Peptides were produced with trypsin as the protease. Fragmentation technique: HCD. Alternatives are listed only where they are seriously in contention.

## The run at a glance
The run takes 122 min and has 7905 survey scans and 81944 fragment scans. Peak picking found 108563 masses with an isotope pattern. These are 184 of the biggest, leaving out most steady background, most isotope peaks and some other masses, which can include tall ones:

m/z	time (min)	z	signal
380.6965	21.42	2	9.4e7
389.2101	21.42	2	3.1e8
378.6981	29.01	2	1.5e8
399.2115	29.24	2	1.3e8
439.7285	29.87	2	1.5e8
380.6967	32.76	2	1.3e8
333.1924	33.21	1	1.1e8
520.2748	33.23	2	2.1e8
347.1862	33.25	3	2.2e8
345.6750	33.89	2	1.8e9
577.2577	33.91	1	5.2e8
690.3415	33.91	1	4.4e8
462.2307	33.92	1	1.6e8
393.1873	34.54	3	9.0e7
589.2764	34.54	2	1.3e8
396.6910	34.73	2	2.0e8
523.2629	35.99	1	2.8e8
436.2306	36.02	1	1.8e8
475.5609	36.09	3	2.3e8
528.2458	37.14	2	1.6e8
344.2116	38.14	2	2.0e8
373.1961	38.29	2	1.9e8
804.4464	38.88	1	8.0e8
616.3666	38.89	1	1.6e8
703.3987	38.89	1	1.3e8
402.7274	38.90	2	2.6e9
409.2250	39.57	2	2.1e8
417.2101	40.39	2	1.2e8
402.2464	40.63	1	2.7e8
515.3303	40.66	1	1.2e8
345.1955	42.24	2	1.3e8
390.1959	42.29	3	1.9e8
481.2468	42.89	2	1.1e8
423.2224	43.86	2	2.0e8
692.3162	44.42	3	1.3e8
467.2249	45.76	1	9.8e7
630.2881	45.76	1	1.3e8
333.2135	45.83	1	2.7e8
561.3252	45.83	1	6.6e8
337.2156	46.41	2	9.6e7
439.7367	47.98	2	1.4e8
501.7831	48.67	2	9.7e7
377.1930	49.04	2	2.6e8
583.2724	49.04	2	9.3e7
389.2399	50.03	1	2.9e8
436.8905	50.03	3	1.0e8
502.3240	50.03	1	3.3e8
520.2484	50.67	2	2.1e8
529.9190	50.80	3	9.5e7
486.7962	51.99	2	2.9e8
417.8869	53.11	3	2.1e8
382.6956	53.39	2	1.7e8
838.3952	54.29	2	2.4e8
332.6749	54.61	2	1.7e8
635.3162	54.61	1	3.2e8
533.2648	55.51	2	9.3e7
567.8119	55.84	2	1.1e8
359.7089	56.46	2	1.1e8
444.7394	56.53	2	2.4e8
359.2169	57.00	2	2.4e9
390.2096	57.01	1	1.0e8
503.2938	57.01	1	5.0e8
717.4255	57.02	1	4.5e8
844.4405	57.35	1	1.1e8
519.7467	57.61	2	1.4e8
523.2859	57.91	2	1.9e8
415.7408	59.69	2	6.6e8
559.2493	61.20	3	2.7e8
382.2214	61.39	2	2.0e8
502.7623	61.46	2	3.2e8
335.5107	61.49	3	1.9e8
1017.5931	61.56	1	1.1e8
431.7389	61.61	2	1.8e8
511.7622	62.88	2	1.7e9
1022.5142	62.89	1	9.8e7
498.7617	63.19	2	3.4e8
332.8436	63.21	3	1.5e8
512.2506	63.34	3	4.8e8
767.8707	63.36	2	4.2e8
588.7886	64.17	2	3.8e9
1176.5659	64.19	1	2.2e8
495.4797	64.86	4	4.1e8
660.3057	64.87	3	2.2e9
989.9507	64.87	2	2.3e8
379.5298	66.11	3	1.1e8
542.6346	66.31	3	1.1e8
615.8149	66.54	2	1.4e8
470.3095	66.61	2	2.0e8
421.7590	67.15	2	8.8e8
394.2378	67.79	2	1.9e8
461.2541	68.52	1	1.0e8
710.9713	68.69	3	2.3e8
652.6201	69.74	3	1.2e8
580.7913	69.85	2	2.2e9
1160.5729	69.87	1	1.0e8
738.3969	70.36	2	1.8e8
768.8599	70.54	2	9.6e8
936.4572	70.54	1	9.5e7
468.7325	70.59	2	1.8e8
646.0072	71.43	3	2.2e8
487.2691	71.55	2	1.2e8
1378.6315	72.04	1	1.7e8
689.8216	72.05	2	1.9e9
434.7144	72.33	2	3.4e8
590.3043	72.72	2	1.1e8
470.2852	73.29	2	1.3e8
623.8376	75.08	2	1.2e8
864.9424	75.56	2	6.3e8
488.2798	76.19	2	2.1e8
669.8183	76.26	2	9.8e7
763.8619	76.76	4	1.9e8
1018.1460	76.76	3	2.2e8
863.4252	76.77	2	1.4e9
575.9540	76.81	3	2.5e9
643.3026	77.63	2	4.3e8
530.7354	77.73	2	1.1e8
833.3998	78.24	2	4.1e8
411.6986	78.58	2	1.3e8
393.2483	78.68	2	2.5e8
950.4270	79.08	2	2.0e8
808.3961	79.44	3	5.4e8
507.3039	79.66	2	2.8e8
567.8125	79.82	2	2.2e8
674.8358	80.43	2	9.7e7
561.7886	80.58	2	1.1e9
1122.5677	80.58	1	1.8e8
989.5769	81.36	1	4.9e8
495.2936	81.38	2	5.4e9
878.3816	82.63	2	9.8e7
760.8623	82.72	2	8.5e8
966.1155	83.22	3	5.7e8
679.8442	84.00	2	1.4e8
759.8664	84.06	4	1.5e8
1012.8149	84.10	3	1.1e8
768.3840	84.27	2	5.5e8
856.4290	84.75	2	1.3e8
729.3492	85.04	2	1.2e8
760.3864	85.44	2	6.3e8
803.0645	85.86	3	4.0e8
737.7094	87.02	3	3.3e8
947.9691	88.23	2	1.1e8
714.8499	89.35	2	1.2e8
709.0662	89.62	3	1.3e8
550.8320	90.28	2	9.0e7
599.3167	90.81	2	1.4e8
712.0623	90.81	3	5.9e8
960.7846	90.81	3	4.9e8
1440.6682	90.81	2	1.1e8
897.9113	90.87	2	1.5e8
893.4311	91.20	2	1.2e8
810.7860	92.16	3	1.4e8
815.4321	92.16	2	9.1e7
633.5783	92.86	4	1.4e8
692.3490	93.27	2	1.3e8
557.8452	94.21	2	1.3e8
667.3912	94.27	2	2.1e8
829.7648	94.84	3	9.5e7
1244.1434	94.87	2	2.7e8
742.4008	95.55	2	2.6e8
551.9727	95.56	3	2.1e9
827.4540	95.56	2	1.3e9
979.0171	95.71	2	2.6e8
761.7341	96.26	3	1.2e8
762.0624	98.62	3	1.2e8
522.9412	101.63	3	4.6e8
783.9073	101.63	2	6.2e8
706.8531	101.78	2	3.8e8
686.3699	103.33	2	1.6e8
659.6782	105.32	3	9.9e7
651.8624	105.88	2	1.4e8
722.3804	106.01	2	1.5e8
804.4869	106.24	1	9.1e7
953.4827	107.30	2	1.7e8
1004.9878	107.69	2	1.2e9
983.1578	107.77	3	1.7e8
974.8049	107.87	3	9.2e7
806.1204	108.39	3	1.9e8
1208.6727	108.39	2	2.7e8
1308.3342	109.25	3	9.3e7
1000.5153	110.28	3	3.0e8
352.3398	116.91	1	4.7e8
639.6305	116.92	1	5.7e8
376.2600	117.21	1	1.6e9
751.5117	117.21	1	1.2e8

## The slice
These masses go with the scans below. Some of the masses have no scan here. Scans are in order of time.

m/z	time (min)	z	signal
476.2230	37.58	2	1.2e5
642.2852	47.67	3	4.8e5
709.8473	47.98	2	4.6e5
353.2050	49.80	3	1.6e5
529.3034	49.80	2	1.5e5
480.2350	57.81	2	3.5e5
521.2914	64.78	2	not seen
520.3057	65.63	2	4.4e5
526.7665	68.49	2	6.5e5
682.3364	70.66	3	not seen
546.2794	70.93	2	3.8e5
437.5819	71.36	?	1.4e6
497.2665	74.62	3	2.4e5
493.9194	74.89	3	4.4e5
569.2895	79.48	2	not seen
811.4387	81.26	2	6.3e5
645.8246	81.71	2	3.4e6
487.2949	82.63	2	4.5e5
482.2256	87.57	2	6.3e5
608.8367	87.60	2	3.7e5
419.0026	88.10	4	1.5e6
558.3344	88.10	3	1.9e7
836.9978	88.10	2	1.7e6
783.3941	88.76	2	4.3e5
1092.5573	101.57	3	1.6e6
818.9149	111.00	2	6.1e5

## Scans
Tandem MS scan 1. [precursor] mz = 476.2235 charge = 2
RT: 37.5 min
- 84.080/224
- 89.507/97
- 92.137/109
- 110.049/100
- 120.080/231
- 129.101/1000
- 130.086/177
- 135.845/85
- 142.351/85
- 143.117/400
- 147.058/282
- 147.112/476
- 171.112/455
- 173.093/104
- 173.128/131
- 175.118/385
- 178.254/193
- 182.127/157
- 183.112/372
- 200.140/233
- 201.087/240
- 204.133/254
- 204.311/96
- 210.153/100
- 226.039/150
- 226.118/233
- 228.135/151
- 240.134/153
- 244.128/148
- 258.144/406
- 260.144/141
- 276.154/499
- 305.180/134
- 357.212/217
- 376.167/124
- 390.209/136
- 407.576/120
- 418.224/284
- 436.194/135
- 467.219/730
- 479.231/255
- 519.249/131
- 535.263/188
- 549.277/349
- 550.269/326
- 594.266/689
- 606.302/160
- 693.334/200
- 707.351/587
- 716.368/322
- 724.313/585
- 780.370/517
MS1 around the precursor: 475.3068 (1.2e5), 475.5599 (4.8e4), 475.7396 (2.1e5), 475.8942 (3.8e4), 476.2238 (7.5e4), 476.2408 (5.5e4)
Annotated peaks: 147.112: y1, 204.133: y2, 305.180: y3, 479.231: y4, 550.269: y5, 724.313: y6, 228.135: b2, 129.101: y1-H2O, 130.086: y1-NH3, 200.140: a2, 467.219: parent-H2O++, 84.080: K-NH3 immonium
Matches:
- QVC[+71.0371]AC[+71.0371]TGK 90%

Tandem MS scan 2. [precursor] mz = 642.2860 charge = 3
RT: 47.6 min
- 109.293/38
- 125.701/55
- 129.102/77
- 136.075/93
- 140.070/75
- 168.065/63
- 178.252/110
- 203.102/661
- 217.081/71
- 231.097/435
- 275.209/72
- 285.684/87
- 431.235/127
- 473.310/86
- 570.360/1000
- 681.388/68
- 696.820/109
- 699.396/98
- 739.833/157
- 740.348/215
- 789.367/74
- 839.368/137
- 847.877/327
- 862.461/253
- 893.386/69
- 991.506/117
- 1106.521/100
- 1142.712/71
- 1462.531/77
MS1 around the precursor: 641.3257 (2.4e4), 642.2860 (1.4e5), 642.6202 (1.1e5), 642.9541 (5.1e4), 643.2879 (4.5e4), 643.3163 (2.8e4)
Annotated peaks: 275.209: y2, 473.310: y4, 570.360: y5, 285.684: y5++, 699.396: y6, 862.461: y7, 991.506: y8, 1106.521: y9, 739.833: y13++, 847.877: y15++, 231.097: b2, 129.102: y1-H2O, 681.388: y6-H2O, 839.368: y15-NH3++, 203.102: a2, 217.081: internal TD, 136.075: Y immonium
Matches:
- TETDSGNNDEYEPPTKK 99%

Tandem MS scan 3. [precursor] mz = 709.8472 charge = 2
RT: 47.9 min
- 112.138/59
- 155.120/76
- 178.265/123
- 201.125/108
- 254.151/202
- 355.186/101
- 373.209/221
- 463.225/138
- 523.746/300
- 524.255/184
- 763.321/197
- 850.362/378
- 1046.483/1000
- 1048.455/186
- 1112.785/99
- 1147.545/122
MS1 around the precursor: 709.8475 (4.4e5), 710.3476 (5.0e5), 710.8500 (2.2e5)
Annotated peaks: 463.225: y5, 850.362: y9, 1046.483: y11, 523.746: y11++, 373.209: b4, 254.151: b3-H2O, 201.125: internal TV
Matches:
- ATVTPVSGQDGGSSR 90%

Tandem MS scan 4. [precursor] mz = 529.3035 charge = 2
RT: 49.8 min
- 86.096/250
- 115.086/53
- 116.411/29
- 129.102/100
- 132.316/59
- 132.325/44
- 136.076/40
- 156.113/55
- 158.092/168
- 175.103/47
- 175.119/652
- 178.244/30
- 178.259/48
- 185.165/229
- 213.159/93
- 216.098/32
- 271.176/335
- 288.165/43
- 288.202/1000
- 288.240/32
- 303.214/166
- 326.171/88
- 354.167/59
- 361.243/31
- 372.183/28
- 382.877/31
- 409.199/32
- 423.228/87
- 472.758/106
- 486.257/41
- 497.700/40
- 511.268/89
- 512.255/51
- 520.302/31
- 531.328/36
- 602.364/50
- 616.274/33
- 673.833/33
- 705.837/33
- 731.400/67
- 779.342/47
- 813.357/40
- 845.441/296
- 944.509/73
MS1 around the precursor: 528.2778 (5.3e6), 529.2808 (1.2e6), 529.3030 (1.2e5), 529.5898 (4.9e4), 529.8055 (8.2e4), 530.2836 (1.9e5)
Annotated peaks: 175.119: y1, 303.214: y2, 531.328: y4, 602.364: y5, 731.400: y6, 845.441: y7, 423.228: y7++, 944.509: y8, 472.758: y8++, 213.159: b2, 158.092: y1-NH3, 185.165: a2, 520.302: parent-H2O++, 86.096: L/I immonium
Matches:
- IVNEALDKR 99%

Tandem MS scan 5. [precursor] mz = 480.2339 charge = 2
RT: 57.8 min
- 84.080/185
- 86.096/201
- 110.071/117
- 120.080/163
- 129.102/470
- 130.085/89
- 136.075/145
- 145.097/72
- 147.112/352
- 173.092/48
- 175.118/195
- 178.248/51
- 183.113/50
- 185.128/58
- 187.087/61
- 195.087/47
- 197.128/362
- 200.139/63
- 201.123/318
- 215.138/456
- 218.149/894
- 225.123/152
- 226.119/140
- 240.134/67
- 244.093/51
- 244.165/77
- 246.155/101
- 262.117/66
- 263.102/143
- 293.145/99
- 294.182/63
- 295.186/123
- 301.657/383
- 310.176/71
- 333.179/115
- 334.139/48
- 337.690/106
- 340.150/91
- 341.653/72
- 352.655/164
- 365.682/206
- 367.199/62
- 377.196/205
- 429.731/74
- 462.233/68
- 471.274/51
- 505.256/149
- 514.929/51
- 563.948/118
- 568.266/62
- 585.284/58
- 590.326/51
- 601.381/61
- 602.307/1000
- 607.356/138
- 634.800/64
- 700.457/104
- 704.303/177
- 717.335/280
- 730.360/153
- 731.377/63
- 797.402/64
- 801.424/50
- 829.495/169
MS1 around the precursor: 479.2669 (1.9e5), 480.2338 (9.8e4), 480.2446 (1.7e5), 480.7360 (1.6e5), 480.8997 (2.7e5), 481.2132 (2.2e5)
Annotated peaks: 175.118: y1, 246.155: y2, 377.196: y3, 505.256: y4, 602.307: y5, 301.657: y5++, 717.335: y6, 585.284: y5-NH3, 293.145: y5-NH3++, 225.123: b2-H2O, 340.150: b3-H2O, 215.138: a2, 86.096: L/I immonium
Matches:
- EIDPQMAR 99%

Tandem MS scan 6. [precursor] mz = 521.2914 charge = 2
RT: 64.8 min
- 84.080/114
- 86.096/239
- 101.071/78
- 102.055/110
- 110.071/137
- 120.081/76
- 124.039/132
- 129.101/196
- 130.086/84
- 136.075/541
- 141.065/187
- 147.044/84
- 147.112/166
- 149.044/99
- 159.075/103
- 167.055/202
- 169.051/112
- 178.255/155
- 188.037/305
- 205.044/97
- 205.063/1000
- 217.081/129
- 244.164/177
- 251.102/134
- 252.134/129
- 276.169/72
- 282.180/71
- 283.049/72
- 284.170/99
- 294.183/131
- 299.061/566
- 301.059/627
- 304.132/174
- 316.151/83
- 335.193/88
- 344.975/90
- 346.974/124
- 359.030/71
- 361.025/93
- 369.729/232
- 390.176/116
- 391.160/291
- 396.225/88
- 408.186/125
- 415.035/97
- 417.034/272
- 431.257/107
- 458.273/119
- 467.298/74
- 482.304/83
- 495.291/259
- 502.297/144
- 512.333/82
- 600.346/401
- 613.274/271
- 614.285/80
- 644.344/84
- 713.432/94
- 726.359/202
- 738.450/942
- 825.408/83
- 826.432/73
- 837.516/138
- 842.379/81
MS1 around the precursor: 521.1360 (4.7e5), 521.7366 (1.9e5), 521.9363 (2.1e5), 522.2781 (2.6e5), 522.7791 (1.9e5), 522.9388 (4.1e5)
Annotated peaks: 147.112: y1, 244.164: y2, 738.450: y7, 369.729: y7++, 837.516: y8, 205.063: b2, 304.132: b3, 129.101: y1-H2O, 130.086: y1-NH3, 141.065: b2-CH4SO, 282.180: internal PIA, 396.225: internal PIAN, 495.291: internal PIANV, 84.080: K-NH3 immonium, 86.096: L/I immonium
Matches:
- GM[Oxidation]VPIANVPK 55%

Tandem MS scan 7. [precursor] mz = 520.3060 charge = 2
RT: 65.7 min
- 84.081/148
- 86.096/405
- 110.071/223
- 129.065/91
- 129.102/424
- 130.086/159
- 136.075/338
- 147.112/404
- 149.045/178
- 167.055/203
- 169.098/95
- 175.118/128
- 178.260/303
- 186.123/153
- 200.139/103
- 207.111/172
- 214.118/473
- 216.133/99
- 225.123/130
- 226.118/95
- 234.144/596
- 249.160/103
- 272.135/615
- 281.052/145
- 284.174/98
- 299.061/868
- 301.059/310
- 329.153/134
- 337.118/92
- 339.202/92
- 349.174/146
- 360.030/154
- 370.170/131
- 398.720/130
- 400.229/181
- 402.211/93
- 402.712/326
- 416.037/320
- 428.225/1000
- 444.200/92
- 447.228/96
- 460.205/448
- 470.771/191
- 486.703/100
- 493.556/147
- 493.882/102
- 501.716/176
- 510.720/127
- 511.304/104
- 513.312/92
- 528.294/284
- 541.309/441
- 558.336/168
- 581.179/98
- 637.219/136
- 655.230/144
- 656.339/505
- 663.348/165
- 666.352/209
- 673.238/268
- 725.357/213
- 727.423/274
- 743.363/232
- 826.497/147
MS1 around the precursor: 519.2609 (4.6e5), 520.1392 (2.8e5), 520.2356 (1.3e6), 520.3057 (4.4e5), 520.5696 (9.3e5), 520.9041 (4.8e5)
Annotated peaks: none
Matches: unidentified

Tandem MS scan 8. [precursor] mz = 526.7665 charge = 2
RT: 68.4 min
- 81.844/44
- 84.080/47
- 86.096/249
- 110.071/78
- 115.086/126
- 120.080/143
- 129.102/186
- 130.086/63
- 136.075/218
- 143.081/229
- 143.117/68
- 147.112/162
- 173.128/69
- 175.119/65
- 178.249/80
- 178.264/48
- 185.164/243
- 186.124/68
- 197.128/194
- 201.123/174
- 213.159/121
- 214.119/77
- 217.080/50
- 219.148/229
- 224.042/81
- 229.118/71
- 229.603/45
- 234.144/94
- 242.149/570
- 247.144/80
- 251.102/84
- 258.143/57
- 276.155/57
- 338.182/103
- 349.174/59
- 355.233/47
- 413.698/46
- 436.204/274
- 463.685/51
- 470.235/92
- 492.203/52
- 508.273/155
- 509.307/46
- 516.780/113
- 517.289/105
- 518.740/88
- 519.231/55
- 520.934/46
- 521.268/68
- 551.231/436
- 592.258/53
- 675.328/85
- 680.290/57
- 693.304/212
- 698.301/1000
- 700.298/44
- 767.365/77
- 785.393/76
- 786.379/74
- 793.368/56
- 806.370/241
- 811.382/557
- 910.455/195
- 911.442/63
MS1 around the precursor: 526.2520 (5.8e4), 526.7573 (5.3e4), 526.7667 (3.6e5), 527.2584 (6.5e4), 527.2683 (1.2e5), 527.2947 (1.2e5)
Annotated peaks: 147.112: y1, 349.174: y3, 436.204: y4, 551.231: y5, 698.301: y6, 811.382: y7, 910.455: y8, 143.081: b2, 242.149: b3, 355.233: b4, 129.102: y1-H2O, 130.086: y1-NH3, 680.290: y6-H2O, 793.368: y7-H2O, 115.086: a2, 185.164: internal VI-CO, 213.159: internal VI, 84.080: K-NH3 immonium, 86.096: L/I immonium, 120.080: F immonium
Matches:
- AAVIFN[Deamidated]SSDK 99%

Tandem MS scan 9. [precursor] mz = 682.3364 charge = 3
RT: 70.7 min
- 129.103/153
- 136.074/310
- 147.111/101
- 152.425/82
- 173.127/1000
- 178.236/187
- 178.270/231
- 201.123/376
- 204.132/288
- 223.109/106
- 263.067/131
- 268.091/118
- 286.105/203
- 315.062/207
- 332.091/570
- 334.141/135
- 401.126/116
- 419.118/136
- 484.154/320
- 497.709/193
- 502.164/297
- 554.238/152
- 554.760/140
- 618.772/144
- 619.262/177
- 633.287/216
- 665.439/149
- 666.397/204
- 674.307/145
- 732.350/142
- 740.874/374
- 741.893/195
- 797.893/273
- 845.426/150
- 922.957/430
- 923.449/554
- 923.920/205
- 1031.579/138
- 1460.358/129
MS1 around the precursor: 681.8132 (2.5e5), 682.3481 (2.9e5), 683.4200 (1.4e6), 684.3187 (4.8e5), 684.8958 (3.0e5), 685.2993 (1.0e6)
Annotated peaks: 147.111: y1, 204.132: y2, 633.287: y6, 732.350: y7, 845.426: y8, 740.874: y14++, 797.893: y15++, 922.957: y17++, 201.123: b2, 129.103: y1-H2O, 173.127: a2, 136.074: Y immonium
Matches:
- SISYNPSQHSVLVNEAN[Deamidated]GK 80%
- SISYNPSQHSVLVN[Deamidated]EANGK 10%

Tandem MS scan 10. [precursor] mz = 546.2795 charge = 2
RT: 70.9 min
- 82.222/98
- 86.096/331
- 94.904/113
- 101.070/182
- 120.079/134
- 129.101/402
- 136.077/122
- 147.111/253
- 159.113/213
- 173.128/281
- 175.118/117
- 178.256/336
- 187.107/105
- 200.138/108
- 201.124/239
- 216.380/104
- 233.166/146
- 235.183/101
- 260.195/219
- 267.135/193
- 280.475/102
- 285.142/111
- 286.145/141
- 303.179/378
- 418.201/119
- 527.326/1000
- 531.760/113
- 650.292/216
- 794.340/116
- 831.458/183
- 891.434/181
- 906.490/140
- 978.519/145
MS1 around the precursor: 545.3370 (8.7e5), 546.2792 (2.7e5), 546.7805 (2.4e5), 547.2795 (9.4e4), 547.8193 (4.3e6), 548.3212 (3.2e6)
Annotated peaks: 175.118: y1, 303.179: y2, 418.201: y3, 650.292: y5, 891.434: y7, 201.124: b2, 173.128: a2, 86.096: L/I immonium, 101.070: Q immonium
Matches:
- SLQITMDQR 98%

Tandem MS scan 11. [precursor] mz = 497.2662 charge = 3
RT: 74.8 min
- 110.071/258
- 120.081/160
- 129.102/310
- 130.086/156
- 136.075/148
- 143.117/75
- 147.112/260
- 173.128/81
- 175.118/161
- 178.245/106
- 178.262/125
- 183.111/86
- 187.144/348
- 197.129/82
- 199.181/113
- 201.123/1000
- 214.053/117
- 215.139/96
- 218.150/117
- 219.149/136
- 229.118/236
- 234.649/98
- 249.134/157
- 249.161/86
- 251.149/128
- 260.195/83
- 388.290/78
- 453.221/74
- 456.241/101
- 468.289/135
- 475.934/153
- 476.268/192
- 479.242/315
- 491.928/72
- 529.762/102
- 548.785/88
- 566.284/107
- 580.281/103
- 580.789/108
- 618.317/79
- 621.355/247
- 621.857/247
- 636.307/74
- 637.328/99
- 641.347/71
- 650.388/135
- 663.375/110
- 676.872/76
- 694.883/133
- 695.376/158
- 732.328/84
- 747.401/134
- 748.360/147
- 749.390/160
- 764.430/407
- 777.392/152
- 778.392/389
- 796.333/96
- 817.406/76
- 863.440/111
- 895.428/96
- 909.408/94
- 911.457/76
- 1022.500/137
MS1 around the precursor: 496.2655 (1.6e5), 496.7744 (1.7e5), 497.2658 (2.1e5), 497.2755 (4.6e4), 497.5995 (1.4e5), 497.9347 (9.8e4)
Annotated peaks: 147.112: y1, 218.150: y2, 468.289: y4, 234.649: y4++, 621.355: y10++, 694.883: y11++, 796.333: b6, 909.408: b7, 1022.500: b8, 580.281: b9++, 129.102: y1-H2O, 130.086: y1-NH3, 201.123: y2-NH3, 732.328: b6-CH4SO, 475.934: parent-CH4SO+++, 110.071: H immonium, 120.081: F immonium, 476.268: parent-CH4SO+++ iso1, 621.857: y10++ iso1
Matches:
- TM[Oxidation]FREDLIHIAK 99%

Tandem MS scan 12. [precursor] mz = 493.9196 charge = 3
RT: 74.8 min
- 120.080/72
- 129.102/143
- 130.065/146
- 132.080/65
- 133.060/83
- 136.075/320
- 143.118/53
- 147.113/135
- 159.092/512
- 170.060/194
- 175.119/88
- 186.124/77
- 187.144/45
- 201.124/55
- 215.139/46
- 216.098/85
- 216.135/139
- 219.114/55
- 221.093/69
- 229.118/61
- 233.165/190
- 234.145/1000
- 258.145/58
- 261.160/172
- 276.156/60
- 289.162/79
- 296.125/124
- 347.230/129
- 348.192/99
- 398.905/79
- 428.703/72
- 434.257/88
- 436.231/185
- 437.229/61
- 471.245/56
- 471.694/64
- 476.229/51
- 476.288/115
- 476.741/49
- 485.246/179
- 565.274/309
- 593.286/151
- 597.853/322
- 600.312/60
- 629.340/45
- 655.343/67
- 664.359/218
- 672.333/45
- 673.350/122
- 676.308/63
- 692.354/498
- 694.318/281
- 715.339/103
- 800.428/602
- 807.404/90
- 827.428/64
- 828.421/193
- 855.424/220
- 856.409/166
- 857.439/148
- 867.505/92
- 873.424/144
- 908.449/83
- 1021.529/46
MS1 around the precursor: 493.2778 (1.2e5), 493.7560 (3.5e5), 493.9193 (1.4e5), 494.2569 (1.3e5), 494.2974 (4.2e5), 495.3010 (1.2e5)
Annotated peaks: 175.119: y1, 289.162: y2, 436.231: y3, 565.274: y4, 694.318: y5, 807.404: y6, 908.449: y7, 1021.529: y8, 216.098: b2, 673.350: b6, 676.308: y5-H2O, 655.343: b6-H2O, 120.080: F immonium
Matches:
- SQDKLTLEEFNR 99%

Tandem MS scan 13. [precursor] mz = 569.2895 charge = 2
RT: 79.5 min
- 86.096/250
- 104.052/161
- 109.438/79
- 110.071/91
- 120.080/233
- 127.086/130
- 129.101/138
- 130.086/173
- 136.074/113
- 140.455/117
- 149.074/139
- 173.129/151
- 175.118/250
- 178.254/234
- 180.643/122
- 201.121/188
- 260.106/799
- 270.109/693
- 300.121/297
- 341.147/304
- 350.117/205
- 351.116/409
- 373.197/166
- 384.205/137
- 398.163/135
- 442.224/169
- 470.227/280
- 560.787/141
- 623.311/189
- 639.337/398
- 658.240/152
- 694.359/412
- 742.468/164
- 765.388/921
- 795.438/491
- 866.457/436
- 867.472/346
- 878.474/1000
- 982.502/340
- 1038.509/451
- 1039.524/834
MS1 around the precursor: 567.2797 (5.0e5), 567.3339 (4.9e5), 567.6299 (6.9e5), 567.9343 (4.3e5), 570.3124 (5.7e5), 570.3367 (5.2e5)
Annotated peaks: 175.118: y1, 623.311: y5, 694.359: y6, 765.388: y7, 878.474: y8, 260.106: b2, 373.197: b3, 560.787: parent-NH3++, 86.096: L/I immonium, 104.052: M immonium, 120.080: F immonium
Matches:
- MQIAAEAFTR 99%

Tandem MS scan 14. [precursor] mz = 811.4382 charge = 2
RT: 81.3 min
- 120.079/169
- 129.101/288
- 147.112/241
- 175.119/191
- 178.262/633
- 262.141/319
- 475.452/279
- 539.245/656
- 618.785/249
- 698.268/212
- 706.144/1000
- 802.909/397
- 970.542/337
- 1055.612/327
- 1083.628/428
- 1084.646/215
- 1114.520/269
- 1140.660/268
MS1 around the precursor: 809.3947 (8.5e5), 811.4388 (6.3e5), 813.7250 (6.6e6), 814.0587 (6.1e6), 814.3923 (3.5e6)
Annotated peaks: 147.112: y1, 262.141: y2, 539.245: y5, 970.542: b8, 1083.628: b9, 1140.660: b10, 129.101: y1-H2O
Matches:
- RPYQVNVLIGGYDK 90%

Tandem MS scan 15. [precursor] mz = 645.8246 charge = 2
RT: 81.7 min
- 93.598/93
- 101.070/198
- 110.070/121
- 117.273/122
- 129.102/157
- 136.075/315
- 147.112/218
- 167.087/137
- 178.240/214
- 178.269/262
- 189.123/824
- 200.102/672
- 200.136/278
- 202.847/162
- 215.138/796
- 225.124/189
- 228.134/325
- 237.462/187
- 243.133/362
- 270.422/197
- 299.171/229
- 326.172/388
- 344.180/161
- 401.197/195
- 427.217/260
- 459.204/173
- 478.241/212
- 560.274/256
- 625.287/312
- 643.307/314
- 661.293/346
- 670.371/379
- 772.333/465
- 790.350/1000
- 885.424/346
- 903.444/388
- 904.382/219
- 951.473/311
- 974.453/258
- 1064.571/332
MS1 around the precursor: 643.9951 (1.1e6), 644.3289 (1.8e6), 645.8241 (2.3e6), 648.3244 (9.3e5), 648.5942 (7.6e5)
Annotated peaks: 189.123: y2, 243.133: b2, 344.180: b3, 661.293: b6, 790.350: b7, 903.444: b8, 974.453: b9, 299.171: y3-H2O, 225.124: b2-H2O, 326.172: b3-H2O, 427.217: b4-H2O, 772.333: b7-H2O, 885.424: b8-H2O, 215.138: a2, 200.102: internal AQ, 228.134: internal QV, 459.204: internal SEEI, 101.070: Q immonium
Matches:
- EITTSEEIAQVA 99%

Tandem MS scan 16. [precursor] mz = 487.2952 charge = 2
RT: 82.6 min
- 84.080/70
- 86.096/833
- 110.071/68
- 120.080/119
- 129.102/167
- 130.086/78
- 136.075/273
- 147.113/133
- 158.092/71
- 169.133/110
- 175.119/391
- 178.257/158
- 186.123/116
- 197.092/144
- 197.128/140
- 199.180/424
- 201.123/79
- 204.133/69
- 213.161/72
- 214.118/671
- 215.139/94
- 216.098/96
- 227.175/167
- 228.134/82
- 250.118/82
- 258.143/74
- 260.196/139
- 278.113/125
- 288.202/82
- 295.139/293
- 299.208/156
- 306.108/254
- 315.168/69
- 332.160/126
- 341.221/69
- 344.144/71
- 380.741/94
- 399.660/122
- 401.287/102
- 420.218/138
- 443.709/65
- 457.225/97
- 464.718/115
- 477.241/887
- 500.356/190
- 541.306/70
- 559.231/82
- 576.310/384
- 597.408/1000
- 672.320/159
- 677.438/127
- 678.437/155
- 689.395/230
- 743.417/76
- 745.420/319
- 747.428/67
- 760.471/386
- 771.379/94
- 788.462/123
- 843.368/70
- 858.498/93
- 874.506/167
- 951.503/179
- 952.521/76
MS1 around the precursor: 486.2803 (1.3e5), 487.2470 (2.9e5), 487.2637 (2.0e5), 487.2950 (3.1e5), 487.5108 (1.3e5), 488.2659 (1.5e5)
Annotated peaks: 175.119: y1, 288.202: y2, 401.287: y3, 500.356: y4, 597.408: y5, 299.208: y5++, 760.471: y6, 380.741: y6++, 874.506: y7, 214.118: b2, 158.092: y1-NH3, 197.092: b2-NH3, 186.123: a2, 86.096: L/I immonium, 136.075: Y immonium
Matches:
- VNYPVLIR 99%

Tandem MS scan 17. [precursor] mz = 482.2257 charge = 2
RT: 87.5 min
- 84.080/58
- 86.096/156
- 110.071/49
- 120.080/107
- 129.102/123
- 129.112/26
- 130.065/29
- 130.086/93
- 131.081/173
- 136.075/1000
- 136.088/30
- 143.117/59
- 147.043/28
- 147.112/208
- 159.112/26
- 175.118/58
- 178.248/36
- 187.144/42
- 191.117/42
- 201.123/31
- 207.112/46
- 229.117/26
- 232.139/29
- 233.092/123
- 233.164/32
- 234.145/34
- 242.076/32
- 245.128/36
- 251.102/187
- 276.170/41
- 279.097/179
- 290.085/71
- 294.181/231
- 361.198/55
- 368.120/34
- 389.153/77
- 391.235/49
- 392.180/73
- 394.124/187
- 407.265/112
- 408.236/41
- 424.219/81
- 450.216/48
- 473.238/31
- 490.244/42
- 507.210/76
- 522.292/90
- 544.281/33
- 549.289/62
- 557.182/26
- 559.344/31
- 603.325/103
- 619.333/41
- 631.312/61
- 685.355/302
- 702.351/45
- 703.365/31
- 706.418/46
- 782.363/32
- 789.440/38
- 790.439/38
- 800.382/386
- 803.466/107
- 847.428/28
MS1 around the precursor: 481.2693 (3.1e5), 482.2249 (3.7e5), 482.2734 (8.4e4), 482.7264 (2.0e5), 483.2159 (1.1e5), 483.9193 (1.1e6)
Annotated peaks: 147.112: y1, 294.181: y2, 407.265: y3, 522.292: y4, 685.355: y5, 800.382: y6, 279.097: b2, 557.182: b4, 129.102: y1-H2O, 130.086: y1-NH3, 276.170: y2-H2O, 392.180: y6-NH3++, 251.102: a2, 201.123: internal DL-CO, 229.117: internal DL, 394.124: internal DYD, 507.210: internal DYDL, 84.080: K-NH3 immonium, 86.096: L/I immonium, 120.080: F immonium, 136.075: Y immonium
Matches:
- YDYDLFK 99%

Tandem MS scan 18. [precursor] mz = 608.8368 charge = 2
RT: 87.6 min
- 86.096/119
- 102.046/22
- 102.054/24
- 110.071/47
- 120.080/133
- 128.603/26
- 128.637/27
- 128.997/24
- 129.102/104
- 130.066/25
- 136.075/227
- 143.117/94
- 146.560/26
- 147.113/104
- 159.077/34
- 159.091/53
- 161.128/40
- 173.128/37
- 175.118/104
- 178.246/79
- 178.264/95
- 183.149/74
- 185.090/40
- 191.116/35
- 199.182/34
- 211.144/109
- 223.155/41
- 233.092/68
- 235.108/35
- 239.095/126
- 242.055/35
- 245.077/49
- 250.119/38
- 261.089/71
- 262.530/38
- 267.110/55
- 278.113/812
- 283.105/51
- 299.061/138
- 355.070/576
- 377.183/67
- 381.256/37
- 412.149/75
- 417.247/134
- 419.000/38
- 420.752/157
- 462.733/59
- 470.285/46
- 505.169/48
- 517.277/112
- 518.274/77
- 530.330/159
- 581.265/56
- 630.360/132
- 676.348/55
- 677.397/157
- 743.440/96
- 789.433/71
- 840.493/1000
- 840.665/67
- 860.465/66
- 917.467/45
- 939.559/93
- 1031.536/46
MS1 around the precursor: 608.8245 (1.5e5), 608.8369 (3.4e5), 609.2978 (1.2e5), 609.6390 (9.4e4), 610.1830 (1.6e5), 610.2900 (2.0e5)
Annotated peaks: 175.118: y1, 517.277: y4, 630.360: y5, 743.440: y6, 840.493: y7, 420.752: y7++, 939.559: y8, 470.285: y8++, 278.113: b2, 377.183: b3, 261.089: b2-NH3, 250.119: a2, 183.149: internal PL-CO, 211.144: internal PL, 86.096: L/I immonium, 136.075: Y immonium
Matches:
- YNVPLIINDR 99%

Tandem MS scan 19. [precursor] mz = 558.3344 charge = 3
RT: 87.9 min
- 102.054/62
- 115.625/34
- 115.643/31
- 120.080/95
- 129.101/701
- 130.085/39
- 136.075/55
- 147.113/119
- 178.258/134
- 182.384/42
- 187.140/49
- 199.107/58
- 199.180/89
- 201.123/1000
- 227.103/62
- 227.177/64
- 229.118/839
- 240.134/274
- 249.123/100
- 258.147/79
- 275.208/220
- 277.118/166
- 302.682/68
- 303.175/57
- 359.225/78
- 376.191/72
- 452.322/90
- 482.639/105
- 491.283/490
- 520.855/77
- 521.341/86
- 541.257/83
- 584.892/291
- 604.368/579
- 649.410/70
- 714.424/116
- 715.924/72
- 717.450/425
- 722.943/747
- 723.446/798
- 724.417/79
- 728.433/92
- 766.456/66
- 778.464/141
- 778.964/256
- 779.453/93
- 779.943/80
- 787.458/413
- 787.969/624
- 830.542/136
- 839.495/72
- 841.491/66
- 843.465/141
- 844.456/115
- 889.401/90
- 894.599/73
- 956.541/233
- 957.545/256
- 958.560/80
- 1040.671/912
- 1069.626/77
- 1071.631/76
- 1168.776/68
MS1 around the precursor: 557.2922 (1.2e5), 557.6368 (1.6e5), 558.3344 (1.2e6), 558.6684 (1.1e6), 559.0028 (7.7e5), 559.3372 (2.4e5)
Annotated peaks: 147.113: y1, 275.208: y2, 491.283: y4, 604.368: y5, 302.682: y5++, 717.450: y6, 359.225: y6++, 830.542: y7, 1040.671: y9, 1168.776: y10, 584.892: y10++, 649.410: y11++, 722.943: y12++, 787.458: y13++, 229.118: b2, 376.191: b3, 843.465: b7, 956.541: b8, 1069.626: b9, 129.101: y1-H2O, 130.085: y1-NH3, 714.424: y12-NH3++, 778.464: y13-H2O++, 778.964: y13-NH3++, 201.123: a2, 199.180: internal LL-CO, 227.177: internal LL, 240.134: internal EK-H2O, 249.123: internal EF-CO, 258.147: internal EK, 277.118: internal EF, 452.322: internal KPLL, 102.054: E immonium, 120.080: F immonium, 723.446: y12++ iso1, 957.545: b8 iso1
Matches:
- VEFEKPLLLLSEKK 99%

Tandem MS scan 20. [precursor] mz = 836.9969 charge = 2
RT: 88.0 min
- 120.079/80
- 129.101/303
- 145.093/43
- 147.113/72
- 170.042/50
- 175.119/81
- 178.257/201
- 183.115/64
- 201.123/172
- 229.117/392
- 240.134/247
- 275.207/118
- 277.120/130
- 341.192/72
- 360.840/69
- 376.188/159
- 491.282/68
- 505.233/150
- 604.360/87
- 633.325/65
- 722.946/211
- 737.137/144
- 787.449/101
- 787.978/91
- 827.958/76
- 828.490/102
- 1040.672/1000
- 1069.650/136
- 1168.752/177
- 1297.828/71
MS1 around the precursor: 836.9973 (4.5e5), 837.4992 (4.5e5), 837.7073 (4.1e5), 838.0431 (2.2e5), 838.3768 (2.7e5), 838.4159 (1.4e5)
Same neutral mass as scan 19, in a different charge state and at about the same time. Recurring here: scan 19's y1, y2, y4, y5, y9, y10, y12++ and y13++.
Annotated peaks: 147.113: y1, 275.207: y2, 491.282: y4, 604.360: y5, 1040.672: y9, 1168.752: y10, 1297.828: y11, 722.946: y12++, 787.449: y13++, 229.117: b2, 376.188: b3, 505.233: b4, 633.325: b5, 1069.650: b9, 129.101: y1-H2O, 201.123: a2, 828.490: parent-NH3++, 277.120: internal EF, 120.079: F immonium
Matches:
- VEFEKPLLLLSEKK 99%

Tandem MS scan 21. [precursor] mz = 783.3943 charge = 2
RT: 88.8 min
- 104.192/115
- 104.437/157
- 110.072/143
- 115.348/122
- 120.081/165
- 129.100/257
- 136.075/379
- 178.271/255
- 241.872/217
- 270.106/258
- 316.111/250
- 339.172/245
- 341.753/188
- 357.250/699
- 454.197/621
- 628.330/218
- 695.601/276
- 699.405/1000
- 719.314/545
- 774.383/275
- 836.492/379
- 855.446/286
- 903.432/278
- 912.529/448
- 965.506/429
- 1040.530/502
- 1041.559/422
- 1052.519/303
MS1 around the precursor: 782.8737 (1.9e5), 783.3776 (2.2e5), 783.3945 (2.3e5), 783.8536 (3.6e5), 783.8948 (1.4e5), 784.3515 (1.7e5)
Annotated peaks: 357.250: y3, 912.529: y9, 1041.559: y10, 339.172: b3, 454.197: b4, 774.383: parent-H2O++
Matches:
- [Gln->pyro-Glu]-QLNDAEGDAALQPLK 90%

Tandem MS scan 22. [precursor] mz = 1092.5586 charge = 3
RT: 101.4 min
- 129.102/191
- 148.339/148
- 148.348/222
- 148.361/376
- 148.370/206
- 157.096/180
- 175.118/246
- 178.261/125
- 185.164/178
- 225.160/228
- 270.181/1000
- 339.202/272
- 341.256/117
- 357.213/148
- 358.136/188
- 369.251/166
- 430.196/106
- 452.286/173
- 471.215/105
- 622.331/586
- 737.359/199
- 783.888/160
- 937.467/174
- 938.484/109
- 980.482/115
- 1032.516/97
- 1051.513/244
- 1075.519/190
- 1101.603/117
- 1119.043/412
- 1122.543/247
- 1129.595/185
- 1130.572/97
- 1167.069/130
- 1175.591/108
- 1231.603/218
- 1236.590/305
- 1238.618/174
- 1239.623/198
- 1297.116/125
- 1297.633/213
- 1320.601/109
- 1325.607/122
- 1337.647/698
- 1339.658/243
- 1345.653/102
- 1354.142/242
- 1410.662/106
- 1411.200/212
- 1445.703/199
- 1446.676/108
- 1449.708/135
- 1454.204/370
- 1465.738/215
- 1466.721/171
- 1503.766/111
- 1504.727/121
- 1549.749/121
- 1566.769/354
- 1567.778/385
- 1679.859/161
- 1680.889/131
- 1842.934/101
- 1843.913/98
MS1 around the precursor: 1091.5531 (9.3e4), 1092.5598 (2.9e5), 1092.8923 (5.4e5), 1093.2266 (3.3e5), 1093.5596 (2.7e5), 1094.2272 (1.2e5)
Annotated peaks: 175.118: y1, 622.331: y5, 737.359: y6, 937.467: y8, 1051.513: y9, 1122.543: y10, 1236.590: y11, 1337.647: y12, 1465.738: y13, 1566.769: y14, 783.888: y14++, 1679.859: y15, 1842.934: y16, 1075.519: y19++, 1119.043: y20++, 1175.591: y21++, 1239.623: y22++, 1297.116: y23++, 1354.142: y24++, 1454.204: y26++, 1503.766: y27++, 157.096: b2, 270.181: b3, 369.251: b4, 1320.601: y12-NH3, 1549.749: y14-NH3, 1167.069: y21-NH3++, 1345.653: y24-NH3++, 1445.703: y26-NH3++, 129.102: a2, 341.256: a4, 358.136: internal NDQ, 471.215: internal LNDQ, 1567.778: y14 iso1
Matches:
- GVLVSLNDQISSGYYITKTNANSLDSFNVR 99%

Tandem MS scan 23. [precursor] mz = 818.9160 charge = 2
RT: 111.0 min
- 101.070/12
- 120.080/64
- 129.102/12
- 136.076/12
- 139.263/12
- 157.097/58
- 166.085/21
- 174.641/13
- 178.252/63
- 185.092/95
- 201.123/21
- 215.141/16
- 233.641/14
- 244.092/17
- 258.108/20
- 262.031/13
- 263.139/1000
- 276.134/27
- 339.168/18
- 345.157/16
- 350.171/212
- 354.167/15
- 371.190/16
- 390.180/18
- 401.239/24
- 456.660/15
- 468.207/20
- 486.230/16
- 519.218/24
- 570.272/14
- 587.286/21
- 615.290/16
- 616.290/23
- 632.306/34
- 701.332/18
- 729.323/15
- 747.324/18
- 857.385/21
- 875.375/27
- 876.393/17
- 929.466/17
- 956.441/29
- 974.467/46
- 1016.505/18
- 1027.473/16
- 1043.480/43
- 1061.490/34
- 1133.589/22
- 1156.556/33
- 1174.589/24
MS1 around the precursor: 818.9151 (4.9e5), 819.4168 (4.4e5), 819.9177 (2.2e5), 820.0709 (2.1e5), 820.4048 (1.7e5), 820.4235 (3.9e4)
Annotated peaks: 166.085: y1, 263.139: y2, 350.171: y3, 390.180: b4, 519.218: b5, 632.306: b6, 747.324: b7, 875.375: b8, 974.467: b9, 1061.490: b10, 1174.589: b11, 729.323: b7-H2O, 857.385: b8-H2O, 956.441: b9-H2O, 1043.480: b10-H2O, 1156.556: b11-H2O, 157.097: internal SP-CO, 185.092: internal SP, 201.123: internal SL, 244.092: internal DQ, 258.108: internal QE, 276.134: internal FQ, 371.190: internal QEL, 401.239: internal SLLS, 101.070: Q immonium, 120.080: F immonium
Matches:
- GGFQELDQVSLLSPF 99%

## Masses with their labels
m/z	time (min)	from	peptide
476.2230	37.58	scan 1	QVC[+71.0371]AC[+71.0371]TGK
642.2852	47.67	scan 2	TETDSGNNDEYEPPTKK
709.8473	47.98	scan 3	ATVTPVSGQDGGSSR
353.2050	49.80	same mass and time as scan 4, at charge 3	IVNEALDKR
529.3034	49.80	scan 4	IVNEALDKR
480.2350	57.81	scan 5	EIDPQMAR
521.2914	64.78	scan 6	GM[Oxidation]VPIANVPK (uncertain)
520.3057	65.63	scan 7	unknown
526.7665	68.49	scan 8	AAVIFN[Deamidated]SSDK
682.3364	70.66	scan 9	SISYNPSQHSVLVNEAN[Deamidated]GK (site uncertain)
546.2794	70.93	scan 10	SLQITMDQR
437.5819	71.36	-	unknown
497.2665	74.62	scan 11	TM[Oxidation]FREDLIHIAK
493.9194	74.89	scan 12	SQDKLTLEEFNR
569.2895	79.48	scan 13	MQIAAEAFTR
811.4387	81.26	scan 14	RPYQVNVLIGGYDK
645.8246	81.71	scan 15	EITTSEEIAQVA
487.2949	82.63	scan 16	VNYPVLIR
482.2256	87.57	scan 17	YDYDLFK
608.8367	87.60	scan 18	YNVPLIINDR
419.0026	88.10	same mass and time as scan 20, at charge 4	VEFEKPLLLLSEKK
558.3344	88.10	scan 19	VEFEKPLLLLSEKK
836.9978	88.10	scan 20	VEFEKPLLLLSEKK
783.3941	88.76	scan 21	[Gln->pyro-Glu]-QLNDAEGDAALQPLK
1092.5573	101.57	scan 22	GVLVSLNDQISSGYYITKTNANSLDSFNVR
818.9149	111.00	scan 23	GGFQELDQVSLLSPF